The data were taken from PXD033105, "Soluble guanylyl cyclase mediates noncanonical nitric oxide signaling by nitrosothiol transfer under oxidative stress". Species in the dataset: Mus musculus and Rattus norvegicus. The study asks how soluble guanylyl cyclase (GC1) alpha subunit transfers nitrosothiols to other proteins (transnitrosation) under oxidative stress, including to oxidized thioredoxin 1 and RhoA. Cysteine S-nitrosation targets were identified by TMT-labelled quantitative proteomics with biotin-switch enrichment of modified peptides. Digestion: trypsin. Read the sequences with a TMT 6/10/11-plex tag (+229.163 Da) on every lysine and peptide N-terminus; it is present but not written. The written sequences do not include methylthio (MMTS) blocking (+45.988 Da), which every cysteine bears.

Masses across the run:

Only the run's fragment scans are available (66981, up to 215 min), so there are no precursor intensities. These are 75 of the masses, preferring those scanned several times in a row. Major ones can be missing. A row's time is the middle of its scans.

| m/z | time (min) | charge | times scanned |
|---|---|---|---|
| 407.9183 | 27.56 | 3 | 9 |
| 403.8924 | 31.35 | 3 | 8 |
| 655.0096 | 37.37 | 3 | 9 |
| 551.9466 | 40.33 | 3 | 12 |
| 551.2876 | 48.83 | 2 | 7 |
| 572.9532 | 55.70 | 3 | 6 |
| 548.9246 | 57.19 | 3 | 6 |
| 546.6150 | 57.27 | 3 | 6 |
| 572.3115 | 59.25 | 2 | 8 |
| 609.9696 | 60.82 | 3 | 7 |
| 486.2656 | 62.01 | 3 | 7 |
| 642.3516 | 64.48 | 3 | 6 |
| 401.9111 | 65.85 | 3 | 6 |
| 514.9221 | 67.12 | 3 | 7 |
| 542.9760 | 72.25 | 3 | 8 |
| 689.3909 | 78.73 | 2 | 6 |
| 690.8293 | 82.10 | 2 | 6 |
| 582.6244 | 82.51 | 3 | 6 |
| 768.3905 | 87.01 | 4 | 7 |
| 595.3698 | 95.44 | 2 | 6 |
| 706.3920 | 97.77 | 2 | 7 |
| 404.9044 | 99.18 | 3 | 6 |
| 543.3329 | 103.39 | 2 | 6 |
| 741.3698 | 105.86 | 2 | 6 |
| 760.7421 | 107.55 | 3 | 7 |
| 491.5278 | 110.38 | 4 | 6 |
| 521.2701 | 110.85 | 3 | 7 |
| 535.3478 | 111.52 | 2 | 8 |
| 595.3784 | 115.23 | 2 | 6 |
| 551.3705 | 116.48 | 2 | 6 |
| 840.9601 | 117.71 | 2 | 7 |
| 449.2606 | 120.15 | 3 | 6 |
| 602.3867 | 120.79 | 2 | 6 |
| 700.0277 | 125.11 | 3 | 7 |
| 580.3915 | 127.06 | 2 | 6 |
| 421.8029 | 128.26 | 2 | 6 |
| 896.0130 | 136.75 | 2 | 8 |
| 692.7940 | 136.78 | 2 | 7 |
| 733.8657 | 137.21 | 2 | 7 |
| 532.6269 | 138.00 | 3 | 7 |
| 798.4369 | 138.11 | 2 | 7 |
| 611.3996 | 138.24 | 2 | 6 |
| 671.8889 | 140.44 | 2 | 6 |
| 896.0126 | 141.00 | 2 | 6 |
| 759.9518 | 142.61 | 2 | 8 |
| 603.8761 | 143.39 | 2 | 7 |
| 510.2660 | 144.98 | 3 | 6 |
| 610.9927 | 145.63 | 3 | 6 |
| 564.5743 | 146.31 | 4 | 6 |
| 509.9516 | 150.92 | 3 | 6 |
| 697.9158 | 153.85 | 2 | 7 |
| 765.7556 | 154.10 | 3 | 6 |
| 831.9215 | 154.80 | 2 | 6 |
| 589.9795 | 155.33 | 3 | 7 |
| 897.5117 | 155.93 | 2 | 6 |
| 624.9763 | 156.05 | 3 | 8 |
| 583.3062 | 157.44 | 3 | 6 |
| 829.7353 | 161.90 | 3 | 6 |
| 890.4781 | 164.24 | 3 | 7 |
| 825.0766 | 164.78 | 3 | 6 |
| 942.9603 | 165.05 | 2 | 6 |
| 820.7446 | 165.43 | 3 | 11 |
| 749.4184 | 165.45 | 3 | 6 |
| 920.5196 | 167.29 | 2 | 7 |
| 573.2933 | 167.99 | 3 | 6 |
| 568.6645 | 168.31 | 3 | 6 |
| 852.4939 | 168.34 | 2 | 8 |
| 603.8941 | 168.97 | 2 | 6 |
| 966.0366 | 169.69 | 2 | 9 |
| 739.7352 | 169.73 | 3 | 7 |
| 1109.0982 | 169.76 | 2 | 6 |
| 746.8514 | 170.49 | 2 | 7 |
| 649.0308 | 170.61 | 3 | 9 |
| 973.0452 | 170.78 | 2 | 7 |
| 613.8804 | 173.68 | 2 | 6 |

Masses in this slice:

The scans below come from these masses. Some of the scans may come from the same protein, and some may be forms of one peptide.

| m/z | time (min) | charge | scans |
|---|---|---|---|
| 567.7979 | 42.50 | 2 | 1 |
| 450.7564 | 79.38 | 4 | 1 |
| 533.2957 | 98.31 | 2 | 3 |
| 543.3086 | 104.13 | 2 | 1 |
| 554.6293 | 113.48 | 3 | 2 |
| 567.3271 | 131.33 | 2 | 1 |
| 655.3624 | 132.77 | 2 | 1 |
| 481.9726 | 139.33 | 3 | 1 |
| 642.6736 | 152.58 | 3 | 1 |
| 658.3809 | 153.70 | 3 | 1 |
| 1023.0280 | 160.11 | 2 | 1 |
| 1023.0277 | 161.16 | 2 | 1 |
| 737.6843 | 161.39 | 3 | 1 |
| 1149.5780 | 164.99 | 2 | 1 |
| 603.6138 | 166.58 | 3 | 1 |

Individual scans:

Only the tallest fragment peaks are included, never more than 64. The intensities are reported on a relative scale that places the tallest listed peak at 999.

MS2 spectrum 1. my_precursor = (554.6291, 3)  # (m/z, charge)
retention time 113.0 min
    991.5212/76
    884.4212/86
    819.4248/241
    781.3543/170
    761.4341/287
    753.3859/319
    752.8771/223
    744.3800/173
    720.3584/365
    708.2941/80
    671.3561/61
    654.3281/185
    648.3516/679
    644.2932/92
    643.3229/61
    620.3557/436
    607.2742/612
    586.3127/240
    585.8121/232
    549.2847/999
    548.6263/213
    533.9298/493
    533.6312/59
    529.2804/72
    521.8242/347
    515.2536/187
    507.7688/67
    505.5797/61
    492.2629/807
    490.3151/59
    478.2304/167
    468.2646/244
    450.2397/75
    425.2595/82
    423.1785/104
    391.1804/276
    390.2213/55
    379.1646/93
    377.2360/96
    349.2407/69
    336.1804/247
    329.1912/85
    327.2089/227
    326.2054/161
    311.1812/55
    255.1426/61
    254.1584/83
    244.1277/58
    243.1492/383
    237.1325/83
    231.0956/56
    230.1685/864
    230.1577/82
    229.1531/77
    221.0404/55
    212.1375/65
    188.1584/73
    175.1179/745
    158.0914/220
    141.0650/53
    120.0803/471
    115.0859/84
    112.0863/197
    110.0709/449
Match: FDGVLTEGEGPRR
Certainty: 0.99
Protein: ERO1-like protein alpha (Ero1a, Q8R4A1, Rattus norvegicus)
Ions assigned:
R-NH3 immonium	112.09
F immonium	120.08
y1-NH3	158.09
y1	175.12
intact tag	230.17
int TE	231.10
y4(2+)	243.15
int PR	254.16
int GPR	311.18
y6(2+)	336.18
a1	349.24
b1	377.24
y4-NH3	468.26
b2	492.26
y9(2+)	507.77
parent-H2O(3+)	548.63
b3	549.28
y11(2+)	585.81
y11(2+)+i	586.31
a4	620.36
y12(2+)	643.32
b4	648.35
y6-NH3	654.33
y6	671.36
b12(2+)	744.38
b5	761.43
y8-NH3	884.42
b7	991.52
Likely also present: CVELVHEEM[Oxidation]QR [z=3] - b2 478.23, b3 607.27, y5 708.29, b4 720.36, b5 819.42

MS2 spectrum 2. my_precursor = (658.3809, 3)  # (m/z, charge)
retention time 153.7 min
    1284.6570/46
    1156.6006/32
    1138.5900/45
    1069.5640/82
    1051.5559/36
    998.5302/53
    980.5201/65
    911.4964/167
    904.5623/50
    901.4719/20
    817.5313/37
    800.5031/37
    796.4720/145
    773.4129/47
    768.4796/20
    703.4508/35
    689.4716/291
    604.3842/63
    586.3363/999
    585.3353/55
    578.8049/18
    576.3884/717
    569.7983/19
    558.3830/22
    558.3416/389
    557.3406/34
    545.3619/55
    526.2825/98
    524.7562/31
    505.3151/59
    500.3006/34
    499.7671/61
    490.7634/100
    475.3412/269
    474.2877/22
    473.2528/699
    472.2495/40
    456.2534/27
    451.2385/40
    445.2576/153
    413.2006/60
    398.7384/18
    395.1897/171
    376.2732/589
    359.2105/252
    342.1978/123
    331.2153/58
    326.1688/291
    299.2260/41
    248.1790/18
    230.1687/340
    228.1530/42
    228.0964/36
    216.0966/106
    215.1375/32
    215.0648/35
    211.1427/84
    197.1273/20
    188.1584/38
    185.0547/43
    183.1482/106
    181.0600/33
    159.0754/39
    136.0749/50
Match: ENIPLDSASQITVK
Certainty: 0.99
Protein: Ubiquitin carboxyl-terminal hydrolase 16 (Usp16, Q2KJ09, Rattus norvegicus)
Ions assigned:
int SA	159.08
int IP-CO	183.15
int IT-H2O	197.13
int IP	211.14
int IT	215.14
int SQ	216.10
intact tag	230.17
int PLD	326.17
a1	331.22
b1	359.21
y1	376.27
int PLDS	413.20
a2	445.26
b2	473.25
y2	475.34
a3	558.34
y3-H2O	558.38
y3	576.39
b3	586.34
y4	689.47
a5	768.48
b5	796.47
y5-NH3	800.50
y5	817.53
y6	904.56
b6	911.50
b7-H2O	980.52
b7	998.53
b8-H2O	1051.56
b8	1069.56
b9-H2O	1138.59
b9	1156.60
b10	1284.66

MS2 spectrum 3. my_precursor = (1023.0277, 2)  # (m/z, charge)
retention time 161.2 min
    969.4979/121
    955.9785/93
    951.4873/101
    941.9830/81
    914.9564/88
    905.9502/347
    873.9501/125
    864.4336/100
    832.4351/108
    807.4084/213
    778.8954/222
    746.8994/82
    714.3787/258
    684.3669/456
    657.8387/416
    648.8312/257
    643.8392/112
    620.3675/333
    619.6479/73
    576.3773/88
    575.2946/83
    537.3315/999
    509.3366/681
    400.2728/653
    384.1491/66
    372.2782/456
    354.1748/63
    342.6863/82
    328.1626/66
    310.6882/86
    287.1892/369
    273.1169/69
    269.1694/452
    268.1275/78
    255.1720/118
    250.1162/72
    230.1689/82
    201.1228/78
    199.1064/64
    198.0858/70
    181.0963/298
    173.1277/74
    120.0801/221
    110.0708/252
Match: GLHM[Oxidation]PTSPTFLEGNTVV
Certainty: 0.99
Protein: Sphingosine 1-phosphate receptor 2 (S1pr2, P47752, Rattus norvegicus)
Ions assigned:
H immonium	110.07
F immonium	120.08
int TV-CO	173.13
int PT-H2O	181.10
int PT	199.11
int TV	201.12
intact tag	230.17
int GNT	273.12
b1	287.19
a2	372.28
b2	400.27
a3	509.34
b3	537.33
b9-H2O(2+)	575.29
b4-CH4SO	620.37
b10-H2O(2+)	648.83
b10(2+)	657.84
b4	684.37
b11(2+)	714.38
b12(2+)	778.90
b13(2+)	807.41
b14(2+)	864.43
b15-H2O(2+)	905.95
b15(2+)	914.96
b7-H2O	951.49
b16-NH3(2+)	955.98
b7	969.50

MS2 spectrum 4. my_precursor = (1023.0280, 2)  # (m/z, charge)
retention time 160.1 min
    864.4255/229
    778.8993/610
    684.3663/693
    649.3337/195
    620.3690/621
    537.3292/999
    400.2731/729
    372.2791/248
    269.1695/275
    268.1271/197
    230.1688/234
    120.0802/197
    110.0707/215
Same precursor as scan 3. The peaks in common include scan 3's b2, b3, b4, b12(2+) and b14(2+).
Match: GLHM[Oxidation]PTSPTFLEGNTVV
Certainty: 0.90
Protein: Sphingosine 1-phosphate receptor 2 (S1pr2, P47752, Rattus norvegicus)
Ions assigned:
H immonium	110.07
F immonium	120.08
intact tag	230.17
a2	372.28
b2	400.27
b3	537.33
b4-CH4SO	620.37
b4	684.37
b12(2+)	778.90
b14(2+)	864.43

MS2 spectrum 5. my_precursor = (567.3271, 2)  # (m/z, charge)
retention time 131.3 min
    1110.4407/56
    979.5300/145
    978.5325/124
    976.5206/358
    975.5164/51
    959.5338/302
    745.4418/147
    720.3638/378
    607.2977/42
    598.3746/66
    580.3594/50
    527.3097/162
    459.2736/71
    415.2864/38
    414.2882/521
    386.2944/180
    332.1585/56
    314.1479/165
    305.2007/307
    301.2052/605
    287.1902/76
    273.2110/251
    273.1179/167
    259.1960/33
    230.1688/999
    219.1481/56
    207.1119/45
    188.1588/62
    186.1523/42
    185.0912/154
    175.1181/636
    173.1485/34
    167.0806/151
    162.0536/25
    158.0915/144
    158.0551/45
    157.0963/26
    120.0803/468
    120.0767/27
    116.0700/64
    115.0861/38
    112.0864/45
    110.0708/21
Match: AIPSFVDR
Certainty: 0.65
Other possibilities: other, probability 0.35
Protein: Ubiquitin carboxyl-terminal hydrolase 16 (Usp16, Q2KJ09, Rattus norvegicus), if the peptide is right
Ions assigned:
R-NH3 immonium	112.09
F immonium	120.08
int PS-CO	157.10
y1-NH3	158.09
int PS-H2O	167.08
y1	175.12
int PS	185.09
intact tag	230.17
y2-NH3	273.12
a1	273.21
b1	301.21
int PSF-H2O	314.15
int PSF	332.16
a2	386.29
b2	414.29
b4-H2O	580.36
b4	598.37
y6	720.36
b5	745.44
b7	959.53

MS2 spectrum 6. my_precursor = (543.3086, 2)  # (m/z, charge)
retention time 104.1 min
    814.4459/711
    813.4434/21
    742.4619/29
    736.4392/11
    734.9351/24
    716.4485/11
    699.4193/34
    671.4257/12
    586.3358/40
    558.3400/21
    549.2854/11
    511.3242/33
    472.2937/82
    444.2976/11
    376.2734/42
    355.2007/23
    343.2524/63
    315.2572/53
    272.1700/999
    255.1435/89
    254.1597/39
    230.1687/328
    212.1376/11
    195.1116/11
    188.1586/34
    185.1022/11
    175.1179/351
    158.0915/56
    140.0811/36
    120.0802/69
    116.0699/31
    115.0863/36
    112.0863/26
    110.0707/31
Match: IENLDPR
Certainty: 0.99
Protein: Family with sequence similarity 120 member A (Fam120a, D4AB03, Rattus norvegicus)
Ions assigned:
R-NH3 immonium	112.09
y1-NH3	158.09
y1	175.12
intact tag	230.17
y2-H2O	254.16
y2-NH3	255.14
y2	272.17
a1	315.26
b1	343.25
a2	444.30
b2	472.29
a3	558.34
b3	586.34
a4	671.43
b4	699.42
b5	814.45

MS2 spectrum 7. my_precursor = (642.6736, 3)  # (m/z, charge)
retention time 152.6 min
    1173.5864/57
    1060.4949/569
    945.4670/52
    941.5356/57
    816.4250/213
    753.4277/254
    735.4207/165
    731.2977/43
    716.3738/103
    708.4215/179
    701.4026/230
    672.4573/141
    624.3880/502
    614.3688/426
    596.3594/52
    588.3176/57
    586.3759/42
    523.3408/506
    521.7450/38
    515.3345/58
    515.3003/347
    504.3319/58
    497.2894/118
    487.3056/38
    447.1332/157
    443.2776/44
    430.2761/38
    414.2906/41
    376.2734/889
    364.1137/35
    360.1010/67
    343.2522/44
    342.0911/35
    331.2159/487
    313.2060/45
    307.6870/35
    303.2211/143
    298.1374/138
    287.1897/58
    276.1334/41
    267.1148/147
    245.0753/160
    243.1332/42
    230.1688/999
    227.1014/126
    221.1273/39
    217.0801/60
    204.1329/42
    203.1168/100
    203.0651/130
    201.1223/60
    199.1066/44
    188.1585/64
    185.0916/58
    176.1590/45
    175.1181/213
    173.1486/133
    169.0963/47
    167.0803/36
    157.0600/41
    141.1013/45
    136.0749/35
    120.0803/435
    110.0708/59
Match: TPSVSDEDLETFK
Certainty: 0.99
Protein: Protein kinase, X-linked (Prkx, Q5BK52, Rattus norvegicus)
Ions assigned:
F immonium	120.08
int PS-H2O	167.08
int PS	185.09
int SD	203.07
int DE-CO	217.08
intact tag	230.17
int LE	243.13
int DE	245.08
a1	303.22
b1	331.22
int DED-H2O	342.09
int DED	360.10
y1	376.27
int SDED	447.13
a3	487.31
b3-H2O	497.29
b3	515.30
y2	523.34
a4	586.38
b4-H2O	596.36
b4	614.37
y3	624.39
b5	701.40
y4-H2O	735.42
y4	753.43
b6	816.43
b7	945.47
b8	1060.49
b9	1173.59

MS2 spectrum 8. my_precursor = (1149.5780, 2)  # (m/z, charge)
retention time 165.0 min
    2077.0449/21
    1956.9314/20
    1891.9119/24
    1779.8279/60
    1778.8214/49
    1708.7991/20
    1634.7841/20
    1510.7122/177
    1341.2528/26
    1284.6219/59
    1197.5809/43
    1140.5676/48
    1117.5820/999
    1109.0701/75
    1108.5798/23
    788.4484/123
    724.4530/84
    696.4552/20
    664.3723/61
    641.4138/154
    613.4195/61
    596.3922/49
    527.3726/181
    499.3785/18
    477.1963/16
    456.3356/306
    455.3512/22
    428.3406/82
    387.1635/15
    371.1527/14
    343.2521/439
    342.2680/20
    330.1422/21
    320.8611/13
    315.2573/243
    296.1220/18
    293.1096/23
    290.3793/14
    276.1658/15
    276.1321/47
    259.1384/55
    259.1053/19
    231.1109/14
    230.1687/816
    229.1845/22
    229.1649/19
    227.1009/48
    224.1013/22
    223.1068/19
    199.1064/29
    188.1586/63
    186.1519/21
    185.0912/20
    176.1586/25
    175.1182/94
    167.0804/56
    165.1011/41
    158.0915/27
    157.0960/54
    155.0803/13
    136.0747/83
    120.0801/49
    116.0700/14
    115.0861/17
Match: LIANM[Oxidation]PESGPSYEFQLTR
Certainty: 0.99
Protein: ERO1-like protein alpha (Ero1a, Q8R4A1, Rattus norvegicus)
Ions assigned:
F immonium	120.08
Y immonium	136.07
int GP	155.08
int PS-CO	157.10
y1-NH3	158.09
int PS-H2O	167.08
y1	175.12
int PS	185.09
int PE-CO	199.11
int PE	227.10
intact tag	230.17
y2-NH3	259.14
int FQ	276.13
y2	276.17
int YE	293.11
a1	315.26
b1	343.25
int PESG	371.15
a2	428.34
b2	456.34
int PSYE	477.20
a3	499.38
b3	527.37
a4	613.42
b4	641.41
y5	664.37
b5-CH4SO	724.45
b5	788.45
parent-CH4SO(2+)	1117.58
y9	1140.57
y10	1197.58
y11	1284.62
y13	1510.71
b13	1634.78
y16-CH4SO	1778.82
y16-CH4SO+i	1779.83
b15-H2O	1891.91

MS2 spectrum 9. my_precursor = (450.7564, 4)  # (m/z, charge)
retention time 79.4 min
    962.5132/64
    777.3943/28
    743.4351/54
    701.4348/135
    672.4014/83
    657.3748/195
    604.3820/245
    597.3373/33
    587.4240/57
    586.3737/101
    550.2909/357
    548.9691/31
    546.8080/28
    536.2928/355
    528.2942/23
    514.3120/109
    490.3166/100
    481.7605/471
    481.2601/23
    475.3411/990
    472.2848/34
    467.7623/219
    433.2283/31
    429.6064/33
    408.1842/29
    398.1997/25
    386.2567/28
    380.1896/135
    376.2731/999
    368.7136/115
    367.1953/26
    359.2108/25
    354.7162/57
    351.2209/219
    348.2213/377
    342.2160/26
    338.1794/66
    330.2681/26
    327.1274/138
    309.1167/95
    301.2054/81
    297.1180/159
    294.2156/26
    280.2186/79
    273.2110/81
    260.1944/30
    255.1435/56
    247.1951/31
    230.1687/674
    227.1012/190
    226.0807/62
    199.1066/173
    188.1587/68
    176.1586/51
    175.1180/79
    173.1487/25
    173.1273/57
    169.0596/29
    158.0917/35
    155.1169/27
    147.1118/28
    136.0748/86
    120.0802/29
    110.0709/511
Match: KCPEHPEVK
Certainty: 0.99
Protein: Ubiquitin carboxyl-terminal hydrolase 16 (Usp16, Q2KJ09, Rattus norvegicus)
Ions assigned:
H immonium	110.07
int PE-CO	199.11
int PE	227.10
intact tag	230.17
b1(2+)	294.22
y4-H2O(2+)	342.22
y4(2+)	351.22
b5(3+)	367.20
b2(2+)	368.71
y1	376.27
y2	475.34
b4(2+)	481.76
b5(2+)	550.29
y3-H2O	586.37
b1	587.42
y3	604.38
y4	701.43
b4	962.51

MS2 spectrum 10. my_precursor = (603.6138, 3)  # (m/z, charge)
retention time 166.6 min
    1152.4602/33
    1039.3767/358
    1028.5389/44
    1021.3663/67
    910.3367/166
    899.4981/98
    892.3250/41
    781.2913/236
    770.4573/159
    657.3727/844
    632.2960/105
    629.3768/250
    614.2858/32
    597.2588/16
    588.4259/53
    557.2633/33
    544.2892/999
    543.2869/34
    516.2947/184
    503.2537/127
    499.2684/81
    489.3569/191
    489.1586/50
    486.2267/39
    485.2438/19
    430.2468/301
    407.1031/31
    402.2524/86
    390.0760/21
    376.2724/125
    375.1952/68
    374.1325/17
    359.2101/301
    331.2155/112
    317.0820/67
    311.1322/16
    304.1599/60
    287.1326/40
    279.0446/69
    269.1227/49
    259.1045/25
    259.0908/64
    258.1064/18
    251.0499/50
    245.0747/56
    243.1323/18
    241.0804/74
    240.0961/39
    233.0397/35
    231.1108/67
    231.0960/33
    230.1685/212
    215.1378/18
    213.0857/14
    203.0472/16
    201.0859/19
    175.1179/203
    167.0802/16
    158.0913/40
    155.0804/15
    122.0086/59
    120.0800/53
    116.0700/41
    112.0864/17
Match: EANLLEECEQAER
Certainty: 0.99
Protein: ERO1-like protein alpha (Ero1a, Q8R4A1, Rattus norvegicus)
Ions assigned:
R-NH3 immonium	112.09
y1-NH3	158.09
y1	175.12
int AE	201.09
int LE-CO	215.14
intact tag	230.17
int EE-CO	231.10
int EQ-H2O	240.10
int EE-H2O	241.08
int LE	243.13
int EC-CO	251.05
int EQ	258.11
int EE	259.09
int EC	279.04
y2-NH3	287.13
y2	304.16
a1	331.22
b1	359.21
y3	375.20
a2	402.25
int CEQ	407.10
b2	430.25
y4-H2O	485.24
y4-NH3	486.23
y4	503.25
a3	516.29
b3	544.29
y5-H2O	614.29
a4	629.38
y5	632.30
b4	657.37
b5	770.46
y6	781.29
y7-H2O	892.33
b6	899.50
y7	910.34
y8-H2O	1021.37
b7	1028.54
y8	1039.38
y9	1152.46

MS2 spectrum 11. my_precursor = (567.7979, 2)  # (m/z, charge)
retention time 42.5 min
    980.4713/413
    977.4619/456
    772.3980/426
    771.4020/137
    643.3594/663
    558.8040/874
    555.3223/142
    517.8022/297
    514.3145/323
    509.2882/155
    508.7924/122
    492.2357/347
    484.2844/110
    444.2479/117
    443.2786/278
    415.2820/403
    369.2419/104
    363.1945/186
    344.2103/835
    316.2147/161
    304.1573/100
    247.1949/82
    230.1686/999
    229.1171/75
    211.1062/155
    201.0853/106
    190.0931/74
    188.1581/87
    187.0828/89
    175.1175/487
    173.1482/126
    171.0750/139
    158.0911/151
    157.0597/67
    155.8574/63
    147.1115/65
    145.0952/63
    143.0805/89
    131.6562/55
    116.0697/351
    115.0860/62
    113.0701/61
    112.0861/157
Match: NVAEESTR
Certainty: 0.99
Protein: Ubiquitin carboxyl-terminal hydrolase 16 (Usp16, Q2KJ09, Rattus norvegicus)
Ions assigned:
R-NH3 immonium	112.09
y1-NH3	158.09
y1	175.12
int AE	201.09
intact tag	230.17
a1	316.21
b1	344.21
y3	363.19
a2	415.28
b2	443.28
y4	492.24
b3	514.31
b4	643.36
b5	772.40

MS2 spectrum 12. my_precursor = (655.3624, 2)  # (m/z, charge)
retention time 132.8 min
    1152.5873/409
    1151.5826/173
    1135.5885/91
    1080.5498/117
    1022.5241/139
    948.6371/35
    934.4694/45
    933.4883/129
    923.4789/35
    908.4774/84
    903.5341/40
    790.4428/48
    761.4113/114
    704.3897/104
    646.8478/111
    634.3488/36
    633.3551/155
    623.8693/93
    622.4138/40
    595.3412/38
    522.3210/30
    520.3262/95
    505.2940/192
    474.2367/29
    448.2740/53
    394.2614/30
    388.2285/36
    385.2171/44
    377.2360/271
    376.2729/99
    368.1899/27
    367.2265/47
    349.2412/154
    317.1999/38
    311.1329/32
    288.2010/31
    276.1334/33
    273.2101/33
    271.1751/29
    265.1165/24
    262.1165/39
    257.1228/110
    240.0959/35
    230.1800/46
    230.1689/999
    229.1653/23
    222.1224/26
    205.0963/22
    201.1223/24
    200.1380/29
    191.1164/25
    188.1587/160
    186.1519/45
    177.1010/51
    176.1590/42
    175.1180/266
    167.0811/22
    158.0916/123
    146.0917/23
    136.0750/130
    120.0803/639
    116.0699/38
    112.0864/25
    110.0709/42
Match: FQQAGFNLR
Certainty: 0.99
Protein: Ubiquitin carboxyl-terminal hydrolase 16 (Usp16, Q2KJ09, Rattus norvegicus)
Ions assigned:
R-NH3 immonium	112.09
F immonium	120.08
y1-NH3	158.09
y1	175.12
int GF-CO	177.10
int GF	205.10
intact tag	230.17
int QQ	257.12
int FN	262.12
y2-NH3	271.18
int AGF	276.13
y2	288.20
a1	349.24
b1	377.24
y3-NH3	385.22
b2	505.29
b3	633.36
parent-NH3(2+)	646.85
b4	704.39
b5	761.41
b6	908.48
y8	933.49
b7	1022.52

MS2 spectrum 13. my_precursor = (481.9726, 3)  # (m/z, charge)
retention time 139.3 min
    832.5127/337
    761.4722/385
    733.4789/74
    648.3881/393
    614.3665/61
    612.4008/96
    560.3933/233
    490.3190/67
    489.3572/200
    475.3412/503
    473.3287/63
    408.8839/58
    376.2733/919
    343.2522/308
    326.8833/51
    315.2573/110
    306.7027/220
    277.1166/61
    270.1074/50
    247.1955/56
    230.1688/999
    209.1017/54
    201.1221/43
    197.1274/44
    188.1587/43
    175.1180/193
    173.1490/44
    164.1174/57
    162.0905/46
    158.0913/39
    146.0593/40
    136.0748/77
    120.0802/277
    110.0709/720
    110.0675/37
Match: LFTGLAHVK
Certainty: 0.99
Protein: Lambda-crystallin homolog (Cryl1, Q811X6, Rattus norvegicus)
Ions assigned:
H immonium	110.07
F immonium	120.08
int AH	209.10
intact tag	230.17
y3(2+)	306.70
a1	315.26
b1	343.25
y1	376.27
y2	475.34
b2	490.32
y3	612.40
b4	648.39
a5	733.48
b5	761.47
b6	832.51

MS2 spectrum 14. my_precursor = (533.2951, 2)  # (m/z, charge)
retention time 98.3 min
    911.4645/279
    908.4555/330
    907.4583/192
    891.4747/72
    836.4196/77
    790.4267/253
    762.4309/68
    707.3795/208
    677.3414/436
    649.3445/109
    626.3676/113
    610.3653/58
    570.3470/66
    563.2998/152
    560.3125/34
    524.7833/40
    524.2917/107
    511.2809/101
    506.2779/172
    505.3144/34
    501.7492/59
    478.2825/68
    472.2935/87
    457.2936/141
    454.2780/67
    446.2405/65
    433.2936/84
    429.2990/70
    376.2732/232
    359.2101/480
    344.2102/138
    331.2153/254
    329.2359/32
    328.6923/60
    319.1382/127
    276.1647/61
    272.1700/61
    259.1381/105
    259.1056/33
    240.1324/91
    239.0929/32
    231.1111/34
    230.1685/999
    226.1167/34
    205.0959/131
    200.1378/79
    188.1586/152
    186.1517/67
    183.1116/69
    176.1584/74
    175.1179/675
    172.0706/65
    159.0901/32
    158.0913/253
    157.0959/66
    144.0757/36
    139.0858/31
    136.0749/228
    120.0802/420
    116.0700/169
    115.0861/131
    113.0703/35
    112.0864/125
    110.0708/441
Match: EFGNLTR
Certainty: 0.95
Protein: Cytochrome b-c1 complex subunit 8 (Uqcrq, Q7TQ16, Rattus norvegicus) (or a close relative)
Ions assigned:
R-NH3 immonium	112.09
F immonium	120.08
y1-NH3	158.09
y1	175.12
intact tag	230.17
y2-NH3	259.14
y2	276.16
int FGN	319.14
a1	331.22
b1	359.21
a2	478.28
b2	506.28
parent-H2O(2+)	524.29
parent-NH3(2+)	524.78
y5	560.31
b3	563.30
a4	649.34
b4	677.34
y6	707.38
a5	762.43
b5	790.43
b6	891.47

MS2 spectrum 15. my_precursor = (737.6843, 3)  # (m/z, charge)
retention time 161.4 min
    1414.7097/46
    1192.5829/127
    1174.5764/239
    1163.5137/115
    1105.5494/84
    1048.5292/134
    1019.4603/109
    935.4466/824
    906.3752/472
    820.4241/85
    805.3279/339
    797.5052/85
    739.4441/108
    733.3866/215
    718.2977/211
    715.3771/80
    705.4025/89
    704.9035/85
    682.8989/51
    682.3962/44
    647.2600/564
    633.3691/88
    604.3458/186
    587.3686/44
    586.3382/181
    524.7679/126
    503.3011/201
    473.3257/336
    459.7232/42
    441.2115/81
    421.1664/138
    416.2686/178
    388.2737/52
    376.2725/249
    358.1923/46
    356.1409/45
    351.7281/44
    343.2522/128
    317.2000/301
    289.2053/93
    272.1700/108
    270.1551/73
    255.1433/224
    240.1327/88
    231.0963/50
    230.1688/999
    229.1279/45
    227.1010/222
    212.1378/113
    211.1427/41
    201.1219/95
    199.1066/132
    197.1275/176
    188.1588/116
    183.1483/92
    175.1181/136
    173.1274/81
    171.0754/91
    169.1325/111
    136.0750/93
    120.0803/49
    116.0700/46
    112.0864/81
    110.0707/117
Match: SVSTESDLGSLTSAPECPR
Certainty: 0.99
Protein: Ubiquitin carboxyl-terminal hydrolase 16 (Usp16, Q2KJ09, Rattus norvegicus)
Ions assigned:
R-NH3 immonium	112.09
int SL-CO	173.13
y1	175.12
int PE-CO	199.11
int SL	201.12
int PE	227.10
intact tag	230.17
int TE	231.10
y2-NH3	255.14
y2	272.17
a1	289.21
b1	317.20
a2	388.27
b2	416.27
y3	421.17
b3	503.30
b4-H2O	586.34
b4	604.35
y5	647.26
b5-H2O	715.38
y6	718.30
b5	733.39
y7	805.33
b6	820.42
y8	906.38
b7	935.45
y9	1019.46
b8	1048.53
b9	1105.55
y11	1163.51
b10-H2O	1174.58
b10	1192.58

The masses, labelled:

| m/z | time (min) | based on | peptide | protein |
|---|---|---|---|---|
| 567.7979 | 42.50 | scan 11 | NVAEESTR | Usp16 |
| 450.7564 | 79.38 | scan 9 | KCPEHPEVK | Usp16 |
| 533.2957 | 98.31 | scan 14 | EFGNLTR | Uqcrq (or a close relative) |
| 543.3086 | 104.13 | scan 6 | IENLDPR | Fam120a |
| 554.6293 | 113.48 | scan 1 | FDGVLTEGEGPRR | Ero1a |
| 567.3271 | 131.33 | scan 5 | AIPSFVDR (uncertain) | Usp16, if the peptide is right |
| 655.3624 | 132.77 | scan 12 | FQQAGFNLR | Usp16 |
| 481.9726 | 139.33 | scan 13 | LFTGLAHVK | Cryl1 |
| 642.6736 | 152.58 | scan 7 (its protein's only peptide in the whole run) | TPSVSDEDLETFK | Prkx (rests on one peptide) |
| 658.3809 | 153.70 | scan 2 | ENIPLDSASQITVK | Usp16 |
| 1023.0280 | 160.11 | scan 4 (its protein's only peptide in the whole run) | GLHM[Oxidation]PTSPTFLEGNTVV | S1pr2 (rests on one peptide) |
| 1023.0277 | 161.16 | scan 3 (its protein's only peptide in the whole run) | GLHM[Oxidation]PTSPTFLEGNTVV | S1pr2 (rests on one peptide) |
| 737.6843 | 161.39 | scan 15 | SVSTESDLGSLTSAPECPR | Usp16 |
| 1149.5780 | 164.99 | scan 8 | LIANM[Oxidation]PESGPSYEFQLTR | Ero1a |
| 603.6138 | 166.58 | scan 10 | EANLLEECEQAER | Ero1a |

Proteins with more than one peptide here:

- Scans 1, 8 and 10: 3 peptides of ERO1-like protein alpha (Ero1a, Q8R4A1, Rattus norvegicus). These scans cover residues 123-135, 284-296 and 416-433 of its 464 residues.
- Scans 2, 9, 11, 12 and 15: 5 peptides of Ubiquitin carboxyl-terminal hydrolase 16 (Usp16, Q2KJ09, Rattus norvegicus). These scans cover residues 182-195, 530-557, 702-710 and 734-741 of its 826 residues. Scan 5 may belong here too.